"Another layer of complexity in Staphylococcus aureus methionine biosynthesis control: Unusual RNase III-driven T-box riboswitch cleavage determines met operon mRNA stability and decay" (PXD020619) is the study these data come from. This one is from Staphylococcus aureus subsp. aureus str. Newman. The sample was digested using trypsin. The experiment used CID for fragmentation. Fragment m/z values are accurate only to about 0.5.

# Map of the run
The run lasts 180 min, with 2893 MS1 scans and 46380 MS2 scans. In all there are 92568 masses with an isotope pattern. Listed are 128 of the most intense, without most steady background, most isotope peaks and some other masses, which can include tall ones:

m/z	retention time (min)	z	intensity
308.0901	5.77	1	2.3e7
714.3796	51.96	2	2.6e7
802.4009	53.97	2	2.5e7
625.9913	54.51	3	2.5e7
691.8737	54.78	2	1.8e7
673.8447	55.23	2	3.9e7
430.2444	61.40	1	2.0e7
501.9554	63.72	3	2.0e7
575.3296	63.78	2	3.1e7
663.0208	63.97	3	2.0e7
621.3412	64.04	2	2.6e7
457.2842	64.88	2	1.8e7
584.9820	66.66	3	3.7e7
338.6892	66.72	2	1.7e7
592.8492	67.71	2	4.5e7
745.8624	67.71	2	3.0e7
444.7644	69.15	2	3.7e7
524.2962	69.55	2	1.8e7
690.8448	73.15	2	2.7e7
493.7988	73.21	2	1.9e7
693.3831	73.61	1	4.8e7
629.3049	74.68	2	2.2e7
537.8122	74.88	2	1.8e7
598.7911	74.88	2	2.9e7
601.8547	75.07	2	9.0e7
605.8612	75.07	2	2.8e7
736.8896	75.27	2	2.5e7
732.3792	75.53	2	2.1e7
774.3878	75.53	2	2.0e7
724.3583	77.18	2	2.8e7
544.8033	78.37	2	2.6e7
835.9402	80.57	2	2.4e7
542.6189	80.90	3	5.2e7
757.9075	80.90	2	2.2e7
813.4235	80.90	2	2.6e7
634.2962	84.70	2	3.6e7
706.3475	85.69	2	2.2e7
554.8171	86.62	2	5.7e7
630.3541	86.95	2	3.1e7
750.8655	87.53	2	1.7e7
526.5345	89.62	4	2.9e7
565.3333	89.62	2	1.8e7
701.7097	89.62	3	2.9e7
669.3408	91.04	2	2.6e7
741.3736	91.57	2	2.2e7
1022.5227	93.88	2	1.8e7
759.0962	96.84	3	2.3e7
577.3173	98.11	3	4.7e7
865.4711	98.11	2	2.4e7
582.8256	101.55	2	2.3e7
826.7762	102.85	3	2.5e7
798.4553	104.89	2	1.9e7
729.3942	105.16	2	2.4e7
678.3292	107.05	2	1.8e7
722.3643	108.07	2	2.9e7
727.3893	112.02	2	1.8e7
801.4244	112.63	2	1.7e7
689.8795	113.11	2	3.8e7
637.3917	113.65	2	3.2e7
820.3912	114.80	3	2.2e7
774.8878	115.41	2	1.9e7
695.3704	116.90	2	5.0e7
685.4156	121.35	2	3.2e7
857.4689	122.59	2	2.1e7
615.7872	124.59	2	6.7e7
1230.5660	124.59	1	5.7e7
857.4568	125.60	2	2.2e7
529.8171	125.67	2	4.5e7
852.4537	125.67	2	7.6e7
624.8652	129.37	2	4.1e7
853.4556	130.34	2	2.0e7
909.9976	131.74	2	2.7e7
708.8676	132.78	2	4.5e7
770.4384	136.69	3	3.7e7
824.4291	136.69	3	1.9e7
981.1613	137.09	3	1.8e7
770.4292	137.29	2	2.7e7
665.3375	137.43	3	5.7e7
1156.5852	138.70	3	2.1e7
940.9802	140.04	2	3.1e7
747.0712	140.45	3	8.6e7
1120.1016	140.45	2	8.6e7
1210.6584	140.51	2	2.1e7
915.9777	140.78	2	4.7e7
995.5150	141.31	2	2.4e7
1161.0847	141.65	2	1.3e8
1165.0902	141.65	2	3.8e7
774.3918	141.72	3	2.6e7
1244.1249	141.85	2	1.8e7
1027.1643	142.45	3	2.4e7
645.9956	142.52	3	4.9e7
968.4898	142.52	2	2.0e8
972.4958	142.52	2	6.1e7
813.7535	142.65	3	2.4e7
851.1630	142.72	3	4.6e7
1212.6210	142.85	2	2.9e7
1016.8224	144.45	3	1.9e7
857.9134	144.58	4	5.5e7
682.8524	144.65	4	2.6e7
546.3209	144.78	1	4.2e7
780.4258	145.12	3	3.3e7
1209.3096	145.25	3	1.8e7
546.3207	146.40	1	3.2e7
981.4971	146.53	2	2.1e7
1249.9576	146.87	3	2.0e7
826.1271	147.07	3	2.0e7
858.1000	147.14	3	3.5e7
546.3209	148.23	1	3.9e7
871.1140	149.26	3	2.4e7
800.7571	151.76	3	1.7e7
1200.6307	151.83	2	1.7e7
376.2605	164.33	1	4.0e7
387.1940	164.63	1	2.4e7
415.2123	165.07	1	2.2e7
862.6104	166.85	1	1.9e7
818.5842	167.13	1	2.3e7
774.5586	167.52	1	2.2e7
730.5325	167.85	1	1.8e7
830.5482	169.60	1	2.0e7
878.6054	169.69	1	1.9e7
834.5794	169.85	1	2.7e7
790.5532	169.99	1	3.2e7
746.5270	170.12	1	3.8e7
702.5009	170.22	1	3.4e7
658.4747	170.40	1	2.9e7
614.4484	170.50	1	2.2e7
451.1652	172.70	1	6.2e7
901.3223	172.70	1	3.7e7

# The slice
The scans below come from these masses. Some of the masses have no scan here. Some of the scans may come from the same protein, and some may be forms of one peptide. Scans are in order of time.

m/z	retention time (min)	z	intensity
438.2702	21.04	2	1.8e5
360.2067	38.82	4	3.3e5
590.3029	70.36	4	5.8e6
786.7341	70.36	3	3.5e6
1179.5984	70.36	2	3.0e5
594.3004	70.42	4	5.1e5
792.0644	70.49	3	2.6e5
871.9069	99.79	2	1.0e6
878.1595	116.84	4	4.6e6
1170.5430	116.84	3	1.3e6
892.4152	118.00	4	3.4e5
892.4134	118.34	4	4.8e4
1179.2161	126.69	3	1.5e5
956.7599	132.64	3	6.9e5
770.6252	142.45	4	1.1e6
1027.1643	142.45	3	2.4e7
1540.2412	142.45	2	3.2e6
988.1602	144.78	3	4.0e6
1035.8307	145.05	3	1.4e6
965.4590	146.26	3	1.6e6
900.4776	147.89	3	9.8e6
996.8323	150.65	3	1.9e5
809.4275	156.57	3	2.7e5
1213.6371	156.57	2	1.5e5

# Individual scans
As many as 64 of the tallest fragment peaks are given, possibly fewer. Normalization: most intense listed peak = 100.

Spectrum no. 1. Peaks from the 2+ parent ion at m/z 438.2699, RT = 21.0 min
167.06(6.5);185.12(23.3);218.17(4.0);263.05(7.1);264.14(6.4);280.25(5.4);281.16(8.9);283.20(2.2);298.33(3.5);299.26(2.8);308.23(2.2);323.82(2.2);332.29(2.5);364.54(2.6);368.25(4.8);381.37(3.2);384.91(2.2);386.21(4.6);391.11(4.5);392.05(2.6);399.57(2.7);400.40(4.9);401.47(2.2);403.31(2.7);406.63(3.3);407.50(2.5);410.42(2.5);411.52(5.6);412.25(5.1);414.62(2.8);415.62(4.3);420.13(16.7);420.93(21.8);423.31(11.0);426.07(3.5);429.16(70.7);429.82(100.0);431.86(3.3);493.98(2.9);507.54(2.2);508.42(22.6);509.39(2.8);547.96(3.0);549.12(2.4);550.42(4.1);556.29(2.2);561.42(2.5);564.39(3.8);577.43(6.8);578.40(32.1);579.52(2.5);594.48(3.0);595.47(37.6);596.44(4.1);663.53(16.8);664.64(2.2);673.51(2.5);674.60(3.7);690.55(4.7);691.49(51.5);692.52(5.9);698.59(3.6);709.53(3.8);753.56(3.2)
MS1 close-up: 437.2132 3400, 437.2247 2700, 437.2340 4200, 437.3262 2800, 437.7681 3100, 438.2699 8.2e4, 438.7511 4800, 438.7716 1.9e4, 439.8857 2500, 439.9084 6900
Identified fragments:
185.12	y1 +R[+10.0083]
508.42	y4 +PLI
595.47	y5 +S
281.16	b2 +NR[+10.0083]
368.25	b3 +S
578.40	b5 +PL
691.49	b6 +I
280.25	y2-H2O
577.43	y5-H2O
561.42	b5-NH3
673.51	b6-H2O
663.53	a6
429.16	p-H2O²⁺
509.39	y4+i
579.52	b5+i
596.44	y5+i
692.52	b6+i
Call: NR[+10.0083]SPLIR[+10.0083]
ID confidence: 99%
Not ruled out: none in contention

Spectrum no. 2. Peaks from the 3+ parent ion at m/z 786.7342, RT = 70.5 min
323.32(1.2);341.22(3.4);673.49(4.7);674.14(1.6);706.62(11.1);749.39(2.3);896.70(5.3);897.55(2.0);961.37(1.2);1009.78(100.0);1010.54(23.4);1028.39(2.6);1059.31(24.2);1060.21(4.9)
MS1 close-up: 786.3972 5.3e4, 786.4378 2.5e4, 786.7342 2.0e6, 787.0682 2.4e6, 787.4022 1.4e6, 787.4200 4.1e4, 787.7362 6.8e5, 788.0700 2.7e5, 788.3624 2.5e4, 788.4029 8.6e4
Identified fragments:
896.70	y14²⁺
1009.78	y16²⁺ +PE
673.49	y16³⁺
1059.31	y17²⁺ +V
706.62	y17³⁺
749.39	y18³⁺ +K
341.22	b3 +LKV
1028.39	b17²⁺
Call: LKVPEPVNQNIYEMNREER
ID confidence: 90%
Not ruled out: none in contention

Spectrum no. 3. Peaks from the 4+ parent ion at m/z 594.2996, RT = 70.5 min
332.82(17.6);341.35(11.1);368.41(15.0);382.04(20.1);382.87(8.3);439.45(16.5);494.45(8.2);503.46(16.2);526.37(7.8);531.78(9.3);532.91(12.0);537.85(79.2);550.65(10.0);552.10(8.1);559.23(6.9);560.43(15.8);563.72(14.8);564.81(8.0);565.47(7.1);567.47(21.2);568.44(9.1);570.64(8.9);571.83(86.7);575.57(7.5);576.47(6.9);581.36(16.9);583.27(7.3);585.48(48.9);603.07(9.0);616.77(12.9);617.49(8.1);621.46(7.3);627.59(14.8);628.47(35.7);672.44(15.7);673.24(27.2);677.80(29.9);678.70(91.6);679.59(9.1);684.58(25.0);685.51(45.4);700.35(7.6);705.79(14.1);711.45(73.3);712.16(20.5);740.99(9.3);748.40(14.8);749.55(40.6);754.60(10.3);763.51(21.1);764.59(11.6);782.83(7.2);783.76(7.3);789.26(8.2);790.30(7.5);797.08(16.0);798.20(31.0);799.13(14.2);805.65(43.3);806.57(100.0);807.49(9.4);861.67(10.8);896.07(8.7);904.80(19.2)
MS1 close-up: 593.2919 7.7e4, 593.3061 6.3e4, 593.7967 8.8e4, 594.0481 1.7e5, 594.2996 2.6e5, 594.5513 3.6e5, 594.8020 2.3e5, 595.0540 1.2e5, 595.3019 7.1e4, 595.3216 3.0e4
Identified fragments:
571.83	y8²⁺
628.47	y9²⁺ +I
685.51	y10²⁺ +N
749.55	y11²⁺ +Q
806.57	y12²⁺ +N
678.70	y16³⁺
341.35	b3 +LKV
567.47	b5 +PE
332.82	b6²⁺ +P
763.51	b7 +V
439.45	b8²⁺ +N
503.46	b9²⁺ +Q
560.43	b10²⁺ +N
616.77	b11²⁺ +I
568.44	b5+i
764.59	b7+i
Call: LKVPEPVNQNIYEM[+15.9949]NREER
ID confidence: 99%
Not ruled out: none in contention

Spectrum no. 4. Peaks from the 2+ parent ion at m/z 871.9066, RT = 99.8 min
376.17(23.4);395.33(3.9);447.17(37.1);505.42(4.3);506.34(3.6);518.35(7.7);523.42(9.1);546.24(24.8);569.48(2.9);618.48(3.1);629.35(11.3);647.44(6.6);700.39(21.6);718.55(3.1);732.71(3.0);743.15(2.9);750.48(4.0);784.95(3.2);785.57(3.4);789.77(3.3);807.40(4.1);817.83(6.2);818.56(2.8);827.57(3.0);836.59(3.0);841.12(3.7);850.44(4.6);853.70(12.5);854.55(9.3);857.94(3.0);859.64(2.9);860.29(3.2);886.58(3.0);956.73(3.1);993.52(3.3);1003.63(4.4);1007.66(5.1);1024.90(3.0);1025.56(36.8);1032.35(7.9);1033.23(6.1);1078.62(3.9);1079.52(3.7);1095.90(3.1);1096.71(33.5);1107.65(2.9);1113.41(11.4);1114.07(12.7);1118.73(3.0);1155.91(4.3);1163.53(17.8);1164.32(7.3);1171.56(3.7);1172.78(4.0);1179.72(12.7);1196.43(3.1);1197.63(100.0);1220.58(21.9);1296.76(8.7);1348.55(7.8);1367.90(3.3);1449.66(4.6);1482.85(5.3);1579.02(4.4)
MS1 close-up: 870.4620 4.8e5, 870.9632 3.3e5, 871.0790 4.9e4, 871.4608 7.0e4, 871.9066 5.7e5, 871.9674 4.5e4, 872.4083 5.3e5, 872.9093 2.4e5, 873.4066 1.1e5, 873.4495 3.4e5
Identified fragments:
395.33	y3 +TFK
523.42	y4 +Q
750.48	y6 +NI
1025.56	y8 +C[+57.0215]D
1096.71	y9 +A
1197.63	y10 +T
1296.76	y11 +V
1367.90	y12 +A
1482.85	y13 +D
376.17	b3 +[+26.0157]-YAD
447.17	b4 +A
546.24	b5 +V
647.44	b6 +T
718.55	b7 +A
993.52	b9 +C[+57.0215]D
1107.65	b10 +N
1220.58	b11 +I
1348.55	b12 +Q
1449.66	b13 +T
505.42	y4-H2O
618.48	y5-H2O
1007.66	y8-H2O
1078.62	y9-H2O
1179.72	y10-H2O
629.35	b6-H2O
700.39	b7-H2O
860.29	b8-H2O
518.35	a5
850.44	a8
Call: [+26.0157]-YADAVTAC[+57.0215]DNIQTFK
ID confidence: 90%
Not ruled out: none in contention

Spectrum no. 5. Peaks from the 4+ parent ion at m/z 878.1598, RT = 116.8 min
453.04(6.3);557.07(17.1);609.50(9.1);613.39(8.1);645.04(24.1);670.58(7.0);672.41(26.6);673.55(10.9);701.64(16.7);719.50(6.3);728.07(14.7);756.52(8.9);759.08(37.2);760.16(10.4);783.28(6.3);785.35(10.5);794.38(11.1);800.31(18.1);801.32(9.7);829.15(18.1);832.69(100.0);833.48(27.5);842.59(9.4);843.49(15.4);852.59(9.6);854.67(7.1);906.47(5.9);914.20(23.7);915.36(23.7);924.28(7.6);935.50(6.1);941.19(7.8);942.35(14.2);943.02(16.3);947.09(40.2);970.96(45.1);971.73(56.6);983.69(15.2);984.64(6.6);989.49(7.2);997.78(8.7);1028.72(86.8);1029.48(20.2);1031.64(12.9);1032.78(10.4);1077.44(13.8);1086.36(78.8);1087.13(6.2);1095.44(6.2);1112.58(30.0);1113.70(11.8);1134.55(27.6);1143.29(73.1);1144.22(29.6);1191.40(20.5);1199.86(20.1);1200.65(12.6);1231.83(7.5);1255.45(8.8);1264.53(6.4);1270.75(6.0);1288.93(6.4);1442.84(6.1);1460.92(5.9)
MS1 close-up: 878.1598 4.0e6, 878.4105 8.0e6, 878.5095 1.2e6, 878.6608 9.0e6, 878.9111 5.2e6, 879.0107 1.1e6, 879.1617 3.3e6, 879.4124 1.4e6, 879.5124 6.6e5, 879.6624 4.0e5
Identified fragments:
453.04	y7²⁺
609.50	y10²⁺ +PTD
645.04	y11²⁺ +A
701.64	y12²⁺ +L
759.08	y13²⁺ +D
832.69	y14²⁺ +F
914.20	y15²⁺ +Y
942.35	y16²⁺ +G
970.96	y17²⁺ +G
1028.72	y18²⁺ +D
1086.36	y19²⁺ +D
1143.29	y20²⁺ +N
1199.86	y21²⁺ +L
800.31	y21³⁺
1264.53	y22²⁺ +E
947.09	y25³⁺ +PTL
672.41	b6
983.69	b9 +PTL
1112.58	b10 +E
557.07	b10²⁺
613.39	b11²⁺ +L
670.58	b12²⁺ +N
728.07	b13²⁺ +D
785.35	b14²⁺ +D
842.59	b16²⁺ +GG
924.28	b17²⁺ +Y
997.78	b18²⁺ +F
1095.44	b10-NH3
673.55	b6+i
984.64	b9+i
1113.70	b10+i
Call: LDEKGEPTLELNDDGGYFDLAPTDLGENC[+57.0215]RR
ID confidence: 99%
Not ruled out: none in contention

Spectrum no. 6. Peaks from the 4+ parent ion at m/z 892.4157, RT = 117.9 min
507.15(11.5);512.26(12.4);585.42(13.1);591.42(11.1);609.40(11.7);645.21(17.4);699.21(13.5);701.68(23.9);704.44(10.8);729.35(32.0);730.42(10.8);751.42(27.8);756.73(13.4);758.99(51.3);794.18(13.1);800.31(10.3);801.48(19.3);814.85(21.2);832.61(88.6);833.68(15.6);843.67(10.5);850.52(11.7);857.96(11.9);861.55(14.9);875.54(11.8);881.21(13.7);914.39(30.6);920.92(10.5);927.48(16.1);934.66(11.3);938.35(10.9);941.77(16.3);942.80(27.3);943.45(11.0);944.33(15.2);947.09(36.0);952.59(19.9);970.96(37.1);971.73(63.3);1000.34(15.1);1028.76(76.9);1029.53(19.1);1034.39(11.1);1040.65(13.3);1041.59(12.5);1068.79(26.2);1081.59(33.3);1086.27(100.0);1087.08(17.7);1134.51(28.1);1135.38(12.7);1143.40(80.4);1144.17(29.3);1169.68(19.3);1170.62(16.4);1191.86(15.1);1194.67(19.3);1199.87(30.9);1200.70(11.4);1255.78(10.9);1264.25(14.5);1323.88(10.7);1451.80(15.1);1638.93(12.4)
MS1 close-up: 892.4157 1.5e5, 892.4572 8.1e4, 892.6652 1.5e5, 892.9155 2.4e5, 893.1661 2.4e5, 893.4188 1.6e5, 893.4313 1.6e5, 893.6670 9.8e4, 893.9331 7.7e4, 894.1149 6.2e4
Identified fragments:
609.40	y10²⁺
758.99	y13²⁺ +DLA
832.61	y14²⁺ +F
942.80	y16²⁺ +GY
970.96	y17²⁺ +G
1028.76	y18²⁺ +D
1086.27	y19²⁺ +D
1143.40	y20²⁺ +N
1199.87	y21²⁺ +L
800.31	y21³⁺
1264.25	y22²⁺ +E
947.09	y25³⁺ +PTL
729.35	b6
927.48	b8 +PT
1040.65	b9 +L
1169.68	b10 +E
585.42	b10²⁺
952.59	b17²⁺
943.45	b17-H2O²⁺
914.39	y15²⁺ or y24³⁺
730.42	b6+i
1170.62	b10+i
Call: [+57.0215]-LDEKGEPTLELNDDGGYFDLAPTDLGENC[+57.0215]RR
ID confidence: 50%
Not ruled out: LDEK[+57.0215]GEPTLELNDDGGYFDLAPTDLGENC[+57.0215]RR, 10%
Same sequence; the site is what is uncertain.

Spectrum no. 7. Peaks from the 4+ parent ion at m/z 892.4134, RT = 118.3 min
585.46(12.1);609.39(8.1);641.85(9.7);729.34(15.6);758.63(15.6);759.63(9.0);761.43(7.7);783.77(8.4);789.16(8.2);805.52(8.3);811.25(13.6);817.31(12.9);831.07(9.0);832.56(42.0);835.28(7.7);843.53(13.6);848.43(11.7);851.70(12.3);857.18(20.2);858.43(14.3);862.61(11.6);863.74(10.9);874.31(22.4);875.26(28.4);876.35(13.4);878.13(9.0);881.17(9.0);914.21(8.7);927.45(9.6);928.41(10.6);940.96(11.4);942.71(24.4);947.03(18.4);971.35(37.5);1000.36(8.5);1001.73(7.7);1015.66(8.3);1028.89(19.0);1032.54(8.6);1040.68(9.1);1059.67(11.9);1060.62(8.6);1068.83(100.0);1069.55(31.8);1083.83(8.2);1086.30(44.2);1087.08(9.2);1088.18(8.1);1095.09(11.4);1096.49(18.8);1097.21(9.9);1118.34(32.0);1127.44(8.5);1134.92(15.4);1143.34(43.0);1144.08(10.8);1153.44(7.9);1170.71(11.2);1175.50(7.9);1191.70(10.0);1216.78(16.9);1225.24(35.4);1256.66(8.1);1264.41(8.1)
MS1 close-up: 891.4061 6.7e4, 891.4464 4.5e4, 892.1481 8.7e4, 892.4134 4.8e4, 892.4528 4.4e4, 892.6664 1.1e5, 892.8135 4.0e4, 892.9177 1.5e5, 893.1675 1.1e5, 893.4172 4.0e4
Identified fragments:
832.56	y14²⁺
914.21	y15²⁺ +Y
942.71	y16²⁺ +G
971.35	y17²⁺ +G
1086.30	y19²⁺ +DD
1143.34	y20²⁺ +N
729.34	b6
927.45	b8 +PT
1040.68	b9 +L
585.46	b10²⁺ +E
1083.83	b19²⁺
1175.50	b21²⁺ +LA
641.85	b11²⁺ or y17-H2O³⁺
Call: [+57.0215]-LDEKGEPTLELNDDGGYFDLAPTDLGENC[+57.0215]RR
ID confidence: 20%
Not ruled out: LDEK[+57.0215]GEPTLELNDDGGYFDLAPTDLGENC[+57.0215]RR, 5%
Same sequence; the site is what is uncertain.

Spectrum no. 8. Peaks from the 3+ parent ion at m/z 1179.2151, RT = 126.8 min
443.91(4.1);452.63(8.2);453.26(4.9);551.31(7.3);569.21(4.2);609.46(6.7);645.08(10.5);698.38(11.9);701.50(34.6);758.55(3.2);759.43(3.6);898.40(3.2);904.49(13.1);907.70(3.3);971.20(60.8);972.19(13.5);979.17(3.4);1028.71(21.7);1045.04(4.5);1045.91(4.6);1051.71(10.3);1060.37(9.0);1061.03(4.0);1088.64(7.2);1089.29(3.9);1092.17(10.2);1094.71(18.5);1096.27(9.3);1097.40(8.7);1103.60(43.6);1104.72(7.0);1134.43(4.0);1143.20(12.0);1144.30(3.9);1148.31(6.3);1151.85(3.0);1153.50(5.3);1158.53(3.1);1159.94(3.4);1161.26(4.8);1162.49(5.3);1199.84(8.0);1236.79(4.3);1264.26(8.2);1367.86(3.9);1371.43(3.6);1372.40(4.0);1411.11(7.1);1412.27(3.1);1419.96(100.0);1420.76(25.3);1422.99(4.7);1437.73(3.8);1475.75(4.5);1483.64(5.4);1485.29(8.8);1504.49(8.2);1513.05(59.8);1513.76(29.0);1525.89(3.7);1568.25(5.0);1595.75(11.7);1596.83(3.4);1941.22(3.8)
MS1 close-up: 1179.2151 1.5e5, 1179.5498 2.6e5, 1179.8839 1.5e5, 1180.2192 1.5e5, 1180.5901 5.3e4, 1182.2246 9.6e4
Identified fragments:
904.49	y7
452.63	y7²⁺
609.46	y10²⁺ +PTD
645.08	y11²⁺ +A
701.50	y12²⁺ +L
971.20	y17²⁺
1028.71	y18²⁺ +D
1143.20	y20²⁺ +ND
1264.26	y22²⁺ +EL
1371.43	y24²⁺ +TL
1419.96	y25²⁺ +P
1513.05	y27²⁺ +GE
1051.71	y28³⁺ +K
1094.71	y29³⁺ +E
569.21	b5
698.38	b6 +E
1595.75	b14
1159.94	b21²⁺
1103.60	y9-NH3
551.31	b5-H2O
1199.84	y21²⁺ or b22-H2O²⁺
1104.72	y9-NH3+i
1596.83	b14+i
Call: [+26.0157]-LDEKGEPTLELNDDGGYFDLAPTDLGENC[+57.0215]RR
ID confidence: 35%
Not ruled out: none in contention

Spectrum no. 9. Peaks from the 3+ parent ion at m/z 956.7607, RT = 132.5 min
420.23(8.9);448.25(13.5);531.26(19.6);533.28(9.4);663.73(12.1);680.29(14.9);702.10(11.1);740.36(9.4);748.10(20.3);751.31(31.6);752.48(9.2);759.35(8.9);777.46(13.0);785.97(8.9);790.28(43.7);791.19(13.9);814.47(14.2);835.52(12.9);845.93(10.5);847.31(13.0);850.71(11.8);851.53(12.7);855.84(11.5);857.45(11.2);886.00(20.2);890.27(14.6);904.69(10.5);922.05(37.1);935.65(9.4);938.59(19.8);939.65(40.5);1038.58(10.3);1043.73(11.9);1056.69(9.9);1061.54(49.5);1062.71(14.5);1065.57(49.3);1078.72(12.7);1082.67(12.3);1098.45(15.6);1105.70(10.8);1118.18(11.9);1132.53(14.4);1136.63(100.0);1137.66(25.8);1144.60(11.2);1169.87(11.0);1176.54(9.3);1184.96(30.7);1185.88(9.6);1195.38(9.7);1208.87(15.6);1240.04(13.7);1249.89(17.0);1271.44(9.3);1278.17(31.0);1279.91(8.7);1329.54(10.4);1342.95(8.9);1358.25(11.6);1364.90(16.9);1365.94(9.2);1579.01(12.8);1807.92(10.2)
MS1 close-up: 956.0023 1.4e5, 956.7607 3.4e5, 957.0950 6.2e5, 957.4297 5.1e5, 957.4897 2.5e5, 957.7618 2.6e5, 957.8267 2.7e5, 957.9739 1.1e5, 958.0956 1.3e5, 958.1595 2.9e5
Identified fragments:
1061.54	y9
531.26	y9²⁺
1132.53	y10 +A
740.36	b7
1807.92	b17
904.69	b17²⁺
1062.71	y9+i
Call: GEPTLELNDDGGYFDLAPTDLGENC[+57.0215]R
ID confidence: 60%
Not ruled out: none in contention

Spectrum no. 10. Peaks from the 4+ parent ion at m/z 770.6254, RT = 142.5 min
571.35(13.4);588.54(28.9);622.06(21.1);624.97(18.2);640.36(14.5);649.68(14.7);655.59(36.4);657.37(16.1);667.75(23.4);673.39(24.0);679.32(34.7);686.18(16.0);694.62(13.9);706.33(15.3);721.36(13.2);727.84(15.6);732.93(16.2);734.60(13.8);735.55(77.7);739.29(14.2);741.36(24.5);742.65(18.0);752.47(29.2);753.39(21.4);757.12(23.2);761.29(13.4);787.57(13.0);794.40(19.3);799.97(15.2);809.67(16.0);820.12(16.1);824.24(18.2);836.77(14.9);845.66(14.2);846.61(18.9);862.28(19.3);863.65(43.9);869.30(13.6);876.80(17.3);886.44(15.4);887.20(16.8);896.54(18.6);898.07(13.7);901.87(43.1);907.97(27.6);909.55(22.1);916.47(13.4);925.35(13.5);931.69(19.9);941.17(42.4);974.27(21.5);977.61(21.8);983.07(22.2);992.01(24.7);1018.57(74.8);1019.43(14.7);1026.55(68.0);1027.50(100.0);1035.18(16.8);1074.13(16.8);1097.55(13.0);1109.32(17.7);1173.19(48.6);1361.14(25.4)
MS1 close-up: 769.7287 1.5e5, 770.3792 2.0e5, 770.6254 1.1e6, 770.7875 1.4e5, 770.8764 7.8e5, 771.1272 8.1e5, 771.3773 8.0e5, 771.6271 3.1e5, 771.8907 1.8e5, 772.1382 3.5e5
Identified fragments:
588.54	y6
735.55	y7 +F
863.65	y8 +Q
1026.55	y9 +Y
799.97	y15²⁺
794.40	b7
909.55	b8 +D
992.01	b18²⁺
1027.50	b19²⁺ +A
1109.32	b20²⁺ +Y
1173.19	b21²⁺ +Q
1361.14	b25²⁺
846.61	y8-NH3
1018.57	b19-H2O²⁺
Call: GKENAFFDPNTEMGLTETAYQFTAGVLK
ID confidence: 90%
Not ruled out: none in contention

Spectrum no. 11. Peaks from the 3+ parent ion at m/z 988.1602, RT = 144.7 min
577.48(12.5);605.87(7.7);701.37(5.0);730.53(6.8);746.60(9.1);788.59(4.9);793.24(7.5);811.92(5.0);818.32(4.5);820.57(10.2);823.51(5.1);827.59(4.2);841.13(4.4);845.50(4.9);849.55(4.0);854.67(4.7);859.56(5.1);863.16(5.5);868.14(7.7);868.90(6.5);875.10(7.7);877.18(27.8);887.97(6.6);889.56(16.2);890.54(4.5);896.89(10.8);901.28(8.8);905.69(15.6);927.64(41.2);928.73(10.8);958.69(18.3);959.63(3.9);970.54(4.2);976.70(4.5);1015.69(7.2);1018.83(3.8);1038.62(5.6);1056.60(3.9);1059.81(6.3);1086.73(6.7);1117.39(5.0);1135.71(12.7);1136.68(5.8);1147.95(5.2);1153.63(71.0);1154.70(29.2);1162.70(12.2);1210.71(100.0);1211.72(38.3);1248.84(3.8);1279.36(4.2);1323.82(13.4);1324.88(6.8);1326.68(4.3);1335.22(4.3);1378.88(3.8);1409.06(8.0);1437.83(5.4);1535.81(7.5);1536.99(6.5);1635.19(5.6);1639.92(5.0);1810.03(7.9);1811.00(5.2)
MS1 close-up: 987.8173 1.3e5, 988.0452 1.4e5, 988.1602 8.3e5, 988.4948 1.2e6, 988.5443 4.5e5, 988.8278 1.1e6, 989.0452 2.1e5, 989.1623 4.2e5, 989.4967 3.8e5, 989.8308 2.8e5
Identified fragments:
701.37	y5
927.64	y7 +PE
1056.60	y8 +E
1153.63	y9 +P
577.48	y9²⁺
1210.71	y10 +G
1323.82	y11 +L
1437.83	y12 +N
793.24	y13²⁺ +F
901.28	y15²⁺ +TD
1059.81	y18²⁺ +LGF
1117.39	y19²⁺ +D
730.53	b6
845.50	b7 +D
958.69	b8 +L
1015.69	b9 +G
1162.70	b10 +F
1378.88	b12 +TD
1639.92	b14 +FN
820.57	b14²⁺
877.18	b15²⁺ +L
1810.03	b16 +G
905.69	b16²⁺
1018.83	b18²⁺ +PE
1335.22	b23²⁺
1038.62	y8-H2O
1135.71	y9-H2O
827.59	b7-H2O
896.89	b16-H2O²⁺ or b16-NH3²⁺
928.73	y7+i
959.63	b8+i
1154.70	y9+i
1211.72	y10+i
1324.88	y11+i
1811.00	b16+i
Call: VLKEMEDLGFTDFNLGPEPEFFLFK
ID confidence: 99%
Not ruled out: none in contention

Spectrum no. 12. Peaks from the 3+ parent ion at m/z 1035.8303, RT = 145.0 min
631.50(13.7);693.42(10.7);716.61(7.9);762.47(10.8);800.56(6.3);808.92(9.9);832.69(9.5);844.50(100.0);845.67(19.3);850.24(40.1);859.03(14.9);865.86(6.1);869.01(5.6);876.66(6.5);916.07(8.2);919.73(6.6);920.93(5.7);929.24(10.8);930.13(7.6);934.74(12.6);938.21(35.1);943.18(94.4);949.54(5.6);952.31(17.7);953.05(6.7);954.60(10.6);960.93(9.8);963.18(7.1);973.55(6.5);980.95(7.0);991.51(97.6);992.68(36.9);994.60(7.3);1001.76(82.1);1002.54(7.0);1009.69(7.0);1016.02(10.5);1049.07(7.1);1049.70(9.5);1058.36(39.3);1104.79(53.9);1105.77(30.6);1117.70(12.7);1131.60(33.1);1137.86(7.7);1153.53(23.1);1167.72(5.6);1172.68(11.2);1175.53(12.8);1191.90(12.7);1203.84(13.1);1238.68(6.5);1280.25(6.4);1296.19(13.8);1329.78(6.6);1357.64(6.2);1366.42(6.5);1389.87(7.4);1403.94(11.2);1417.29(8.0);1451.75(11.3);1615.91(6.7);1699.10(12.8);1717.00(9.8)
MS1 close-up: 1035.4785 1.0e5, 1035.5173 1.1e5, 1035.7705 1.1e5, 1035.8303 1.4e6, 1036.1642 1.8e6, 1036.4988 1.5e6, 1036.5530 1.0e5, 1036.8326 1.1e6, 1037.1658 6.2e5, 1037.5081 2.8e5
Identified fragments:
844.50	y8
991.51	y9 +F
1104.79	y10 +I
1203.84	y11 +V
1389.87	y12 +W
1172.68	y20²⁺
1403.94	y24²⁺
631.50	b5
762.47	b6 +M
1175.53	b9 +YLH
1615.91	b13
1717.00	b14 +T
859.03	b14²⁺
952.31	b15²⁺ +W
1001.76	b16²⁺ +V
1058.36	b17²⁺ +I
1131.60	b18²⁺ +F
1451.75	b24²⁺
850.24	b14-H2O²⁺
943.18	b15-H2O²⁺
1049.07	b17-H2O²⁺
845.67	y8+i
992.68	y9+i
1105.77	y10+i
Call: [+57.0215]-IEESDMYLHPDLDTWVIFPWTAGQGK
ID confidence: 30%
Not ruled out: none in contention

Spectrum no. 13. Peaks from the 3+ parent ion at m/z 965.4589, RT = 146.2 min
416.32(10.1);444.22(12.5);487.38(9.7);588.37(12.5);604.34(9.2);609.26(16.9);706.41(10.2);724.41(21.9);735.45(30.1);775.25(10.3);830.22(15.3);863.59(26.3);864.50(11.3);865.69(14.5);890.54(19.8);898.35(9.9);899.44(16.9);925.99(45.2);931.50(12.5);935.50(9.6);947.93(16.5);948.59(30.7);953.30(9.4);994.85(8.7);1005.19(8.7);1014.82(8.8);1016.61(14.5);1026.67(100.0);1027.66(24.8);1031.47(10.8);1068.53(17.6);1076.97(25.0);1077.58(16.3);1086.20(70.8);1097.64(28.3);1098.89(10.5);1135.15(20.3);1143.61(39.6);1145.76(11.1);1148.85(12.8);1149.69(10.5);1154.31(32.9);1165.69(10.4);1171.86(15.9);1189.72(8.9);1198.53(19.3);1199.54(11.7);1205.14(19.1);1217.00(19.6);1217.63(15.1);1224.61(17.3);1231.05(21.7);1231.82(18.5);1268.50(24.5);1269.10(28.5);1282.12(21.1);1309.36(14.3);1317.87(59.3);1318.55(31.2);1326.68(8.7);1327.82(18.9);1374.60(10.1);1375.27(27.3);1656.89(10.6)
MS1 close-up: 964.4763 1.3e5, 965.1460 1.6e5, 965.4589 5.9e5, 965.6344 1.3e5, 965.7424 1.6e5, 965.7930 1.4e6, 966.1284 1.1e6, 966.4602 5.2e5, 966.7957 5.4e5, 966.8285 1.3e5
Against scan 10, the neutral mass is about 185.12 Da lighter. The peaks in common include scan 10's y6, y7, y8 and y9. Shifted by that mass, divided by the ion's charge: that scan's b7 to 609.26 (b5 here), b8 to 724.41 (b6 here), b18²⁺ to 899.44 (b16²⁺ here), b20²⁺ to 1016.61 (b18²⁺ here).
Identified fragments:
416.32	y4
487.38	y5 +A
588.37	y6 +T
735.45	y7 +F
863.59	y8 +Q
1026.67	y9 +Y
1097.64	y10 +A
1327.82	y12 +ET
865.69	y16²⁺
1086.20	y20²⁺
1143.61	y21²⁺ +D
609.26	b5
724.41	b6 +D
935.50	b8 +PN
1165.69	b10 +TE
899.44	b16²⁺
1016.61	b18²⁺ +AY
1154.31	b20²⁺ +QF
1318.55	b24²⁺
444.22	b4-H2O
890.54	b16-H2O²⁺
925.99	b17-H2O²⁺
1309.36	b24-H2O²⁺
864.50	y8+i
1027.66	y9+i
Call: ENAFFDPNTEMGLTETAYQFTAGVLK
ID confidence: 99%
Not ruled out: none in contention

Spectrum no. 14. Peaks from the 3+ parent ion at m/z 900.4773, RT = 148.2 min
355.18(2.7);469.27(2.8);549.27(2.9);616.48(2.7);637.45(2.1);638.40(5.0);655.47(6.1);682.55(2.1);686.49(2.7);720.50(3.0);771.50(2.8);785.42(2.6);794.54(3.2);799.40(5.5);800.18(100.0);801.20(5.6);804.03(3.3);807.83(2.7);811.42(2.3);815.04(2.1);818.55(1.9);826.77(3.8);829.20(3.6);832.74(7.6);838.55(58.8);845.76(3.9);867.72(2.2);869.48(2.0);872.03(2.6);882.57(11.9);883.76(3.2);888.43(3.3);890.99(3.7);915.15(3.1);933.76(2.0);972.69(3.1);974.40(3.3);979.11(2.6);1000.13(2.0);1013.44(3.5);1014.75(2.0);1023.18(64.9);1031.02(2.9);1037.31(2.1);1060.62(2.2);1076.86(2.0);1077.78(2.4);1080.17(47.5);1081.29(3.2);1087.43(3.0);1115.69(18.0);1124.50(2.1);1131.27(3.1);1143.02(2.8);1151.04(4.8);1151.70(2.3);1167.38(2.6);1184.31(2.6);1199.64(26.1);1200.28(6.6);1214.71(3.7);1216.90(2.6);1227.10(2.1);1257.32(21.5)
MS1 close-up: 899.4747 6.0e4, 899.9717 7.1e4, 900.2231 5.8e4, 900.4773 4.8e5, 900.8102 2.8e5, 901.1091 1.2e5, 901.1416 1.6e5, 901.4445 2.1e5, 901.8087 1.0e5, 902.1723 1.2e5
Identified fragments: no ion series assigned
Call: unknown

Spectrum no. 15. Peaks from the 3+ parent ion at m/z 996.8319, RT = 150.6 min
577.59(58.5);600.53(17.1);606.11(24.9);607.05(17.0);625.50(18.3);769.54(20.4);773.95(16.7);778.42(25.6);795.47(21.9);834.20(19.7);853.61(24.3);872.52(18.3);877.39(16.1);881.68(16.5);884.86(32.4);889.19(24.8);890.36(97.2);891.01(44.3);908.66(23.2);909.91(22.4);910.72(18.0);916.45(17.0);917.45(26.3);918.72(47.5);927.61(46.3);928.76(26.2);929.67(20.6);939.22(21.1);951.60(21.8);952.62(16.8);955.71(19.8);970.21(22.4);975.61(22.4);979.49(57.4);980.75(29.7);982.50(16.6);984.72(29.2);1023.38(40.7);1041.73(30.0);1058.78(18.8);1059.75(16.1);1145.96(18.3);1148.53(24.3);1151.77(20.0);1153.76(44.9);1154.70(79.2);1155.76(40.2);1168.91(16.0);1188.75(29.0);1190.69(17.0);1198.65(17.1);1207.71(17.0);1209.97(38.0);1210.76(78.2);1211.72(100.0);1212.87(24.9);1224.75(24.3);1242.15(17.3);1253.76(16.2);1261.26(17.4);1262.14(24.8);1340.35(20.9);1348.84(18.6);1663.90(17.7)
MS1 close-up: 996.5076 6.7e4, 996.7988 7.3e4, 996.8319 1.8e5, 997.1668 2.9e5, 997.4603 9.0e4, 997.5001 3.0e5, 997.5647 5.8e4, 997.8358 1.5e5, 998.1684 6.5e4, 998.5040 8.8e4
Identified fragments:
927.61	y7
1153.76	y9 +PE
577.59	y9²⁺
1210.76	y10 +G
606.11	y10²⁺
984.72	b8
1041.73	b9 +G
1188.75	b10 +F
890.36	b15²⁺
918.72	b16²⁺ +G
853.61	b7-H2O
928.76	y7+i
Call: [+26.0157]-VLKEMEDLGFTDFNLGPEPEFFLFK
ID confidence: 35%
Not ruled out: none in contention

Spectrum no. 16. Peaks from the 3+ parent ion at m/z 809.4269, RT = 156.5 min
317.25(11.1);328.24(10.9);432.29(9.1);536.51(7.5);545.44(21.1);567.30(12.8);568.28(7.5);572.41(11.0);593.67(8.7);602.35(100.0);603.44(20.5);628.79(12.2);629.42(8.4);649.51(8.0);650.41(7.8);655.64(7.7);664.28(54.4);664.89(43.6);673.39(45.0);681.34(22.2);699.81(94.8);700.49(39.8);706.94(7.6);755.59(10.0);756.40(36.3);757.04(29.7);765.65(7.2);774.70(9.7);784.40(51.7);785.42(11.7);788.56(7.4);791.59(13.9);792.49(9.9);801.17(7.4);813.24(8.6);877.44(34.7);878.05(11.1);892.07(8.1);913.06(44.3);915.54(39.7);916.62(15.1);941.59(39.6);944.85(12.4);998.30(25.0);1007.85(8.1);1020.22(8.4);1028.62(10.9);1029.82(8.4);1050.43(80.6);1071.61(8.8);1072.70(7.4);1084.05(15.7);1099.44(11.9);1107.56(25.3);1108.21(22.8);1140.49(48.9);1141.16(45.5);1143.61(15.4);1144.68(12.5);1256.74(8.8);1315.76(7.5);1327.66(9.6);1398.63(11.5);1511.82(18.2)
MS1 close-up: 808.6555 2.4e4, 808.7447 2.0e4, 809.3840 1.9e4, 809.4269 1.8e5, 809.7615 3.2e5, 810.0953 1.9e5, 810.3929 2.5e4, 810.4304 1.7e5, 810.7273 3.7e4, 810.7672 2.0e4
Identified fragments:
317.25	y3 +GIK
432.29	y4 +D
545.44	y5 +L
602.35	y6 +G
673.39	y7 +A
915.54	y9 +LE
1028.62	y10 +I
1050.43	y21²⁺
1107.56	y22²⁺ +D
328.24	b3 +[+26.0157]-SVD
567.30	b6 +PAA
681.34	b7 +N
1143.61	b11
572.41	b11²⁺
1256.74	b12 +L
628.79	b12²⁺
1327.66	b13 +A
1398.63	b14 +A
699.81	b14²⁺
1511.82	b15 +I
756.40	b15²⁺
813.24	b16²⁺ +L
877.44	b17²⁺ +E
913.06	b18²⁺ +A
998.30	b20²⁺ +GL
1084.05	b22²⁺ +DG
1140.49	b23²⁺ +I
664.28	b13²⁺ or b7-NH3
941.59	b19²⁺ or b9
603.44	y6+i
916.62	y9+i
1144.68	b11+i
Call: [+26.0157]-SVDPAANPYMALAAILEAGLDGIK
ID confidence: 85%
Not ruled out: none in contention

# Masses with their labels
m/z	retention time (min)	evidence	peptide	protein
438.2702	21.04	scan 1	NR[+10.0083]SPLIR[+10.0083]	glnA
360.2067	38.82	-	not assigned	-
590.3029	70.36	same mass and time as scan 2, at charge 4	LKVPEPVNQNIYEMNREER	glnA
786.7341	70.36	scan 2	LKVPEPVNQNIYEMNREER	glnA
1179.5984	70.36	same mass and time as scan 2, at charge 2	LKVPEPVNQNIYEMNREER	glnA
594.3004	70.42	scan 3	LKVPEPVNQNIYEM[+15.9949]NREER	glnA
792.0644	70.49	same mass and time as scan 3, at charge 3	LKVPEPVNQNIYEM[+15.9949]NREER	glnA
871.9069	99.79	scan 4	[+26.0157]-YADAVTAC[+57.0215]DNIQTFK	glnA
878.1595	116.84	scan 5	LDEKGEPTLELNDDGGYFDLAPTDLGENC[+57.0215]RR	glnA
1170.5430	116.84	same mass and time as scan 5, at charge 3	LDEKGEPTLELNDDGGYFDLAPTDLGENC[+57.0215]RR	glnA
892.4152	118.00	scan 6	[+57.0215]-LDEKGEPTLELNDDGGYFDLAPTDLGENC[+57.0215]RR (only a guess)	glnA, if the peptide is right
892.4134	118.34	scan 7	[+57.0215]-LDEKGEPTLELNDDGGYFDLAPTDLGENC[+57.0215]RR (only a guess)	glnA, if the peptide is right
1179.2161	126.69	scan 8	[+26.0157]-LDEKGEPTLELNDDGGYFDLAPTDLGENC[+57.0215]RR (only a guess)	glnA, if the peptide is right
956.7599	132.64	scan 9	GEPTLELNDDGGYFDLAPTDLGENC[+57.0215]R (uncertain)	glnA, if the peptide is right
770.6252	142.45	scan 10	GKENAFFDPNTEMGLTETAYQFTAGVLK	glnA
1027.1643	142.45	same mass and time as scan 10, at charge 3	GKENAFFDPNTEMGLTETAYQFTAGVLK	glnA
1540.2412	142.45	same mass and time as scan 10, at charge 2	GKENAFFDPNTEMGLTETAYQFTAGVLK	glnA
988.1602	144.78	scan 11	VLKEMEDLGFTDFNLGPEPEFFLFK	glnA
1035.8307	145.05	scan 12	[+57.0215]-IEESDMYLHPDLDTWVIFPWTAGQGK (only a guess)	glnA, if the peptide is right
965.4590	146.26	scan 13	ENAFFDPNTEMGLTETAYQFTAGVLK	glnA
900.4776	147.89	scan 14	not assigned	-
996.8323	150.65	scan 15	[+26.0157]-VLKEMEDLGFTDFNLGPEPEFFLFK (only a guess)	glnA, if the peptide is right
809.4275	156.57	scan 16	[+26.0157]-SVDPAANPYMALAAILEAGLDGIK	glnA
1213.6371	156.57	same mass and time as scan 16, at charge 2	[+26.0157]-SVDPAANPYMALAAILEAGLDGIK	glnA

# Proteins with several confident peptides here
- Scans 1, 2, 3, 4, 5, 10, 11, 13 and 16: 8 peptides of Glutamine synthetase (glnA, P0A040). These scans cover residues 117-172, 203-217, 255-282, 317-323, 338-361 and 364-382 of its 446 residues. Scans 6, 7, 8, 9, 12 and 15 may belong here too.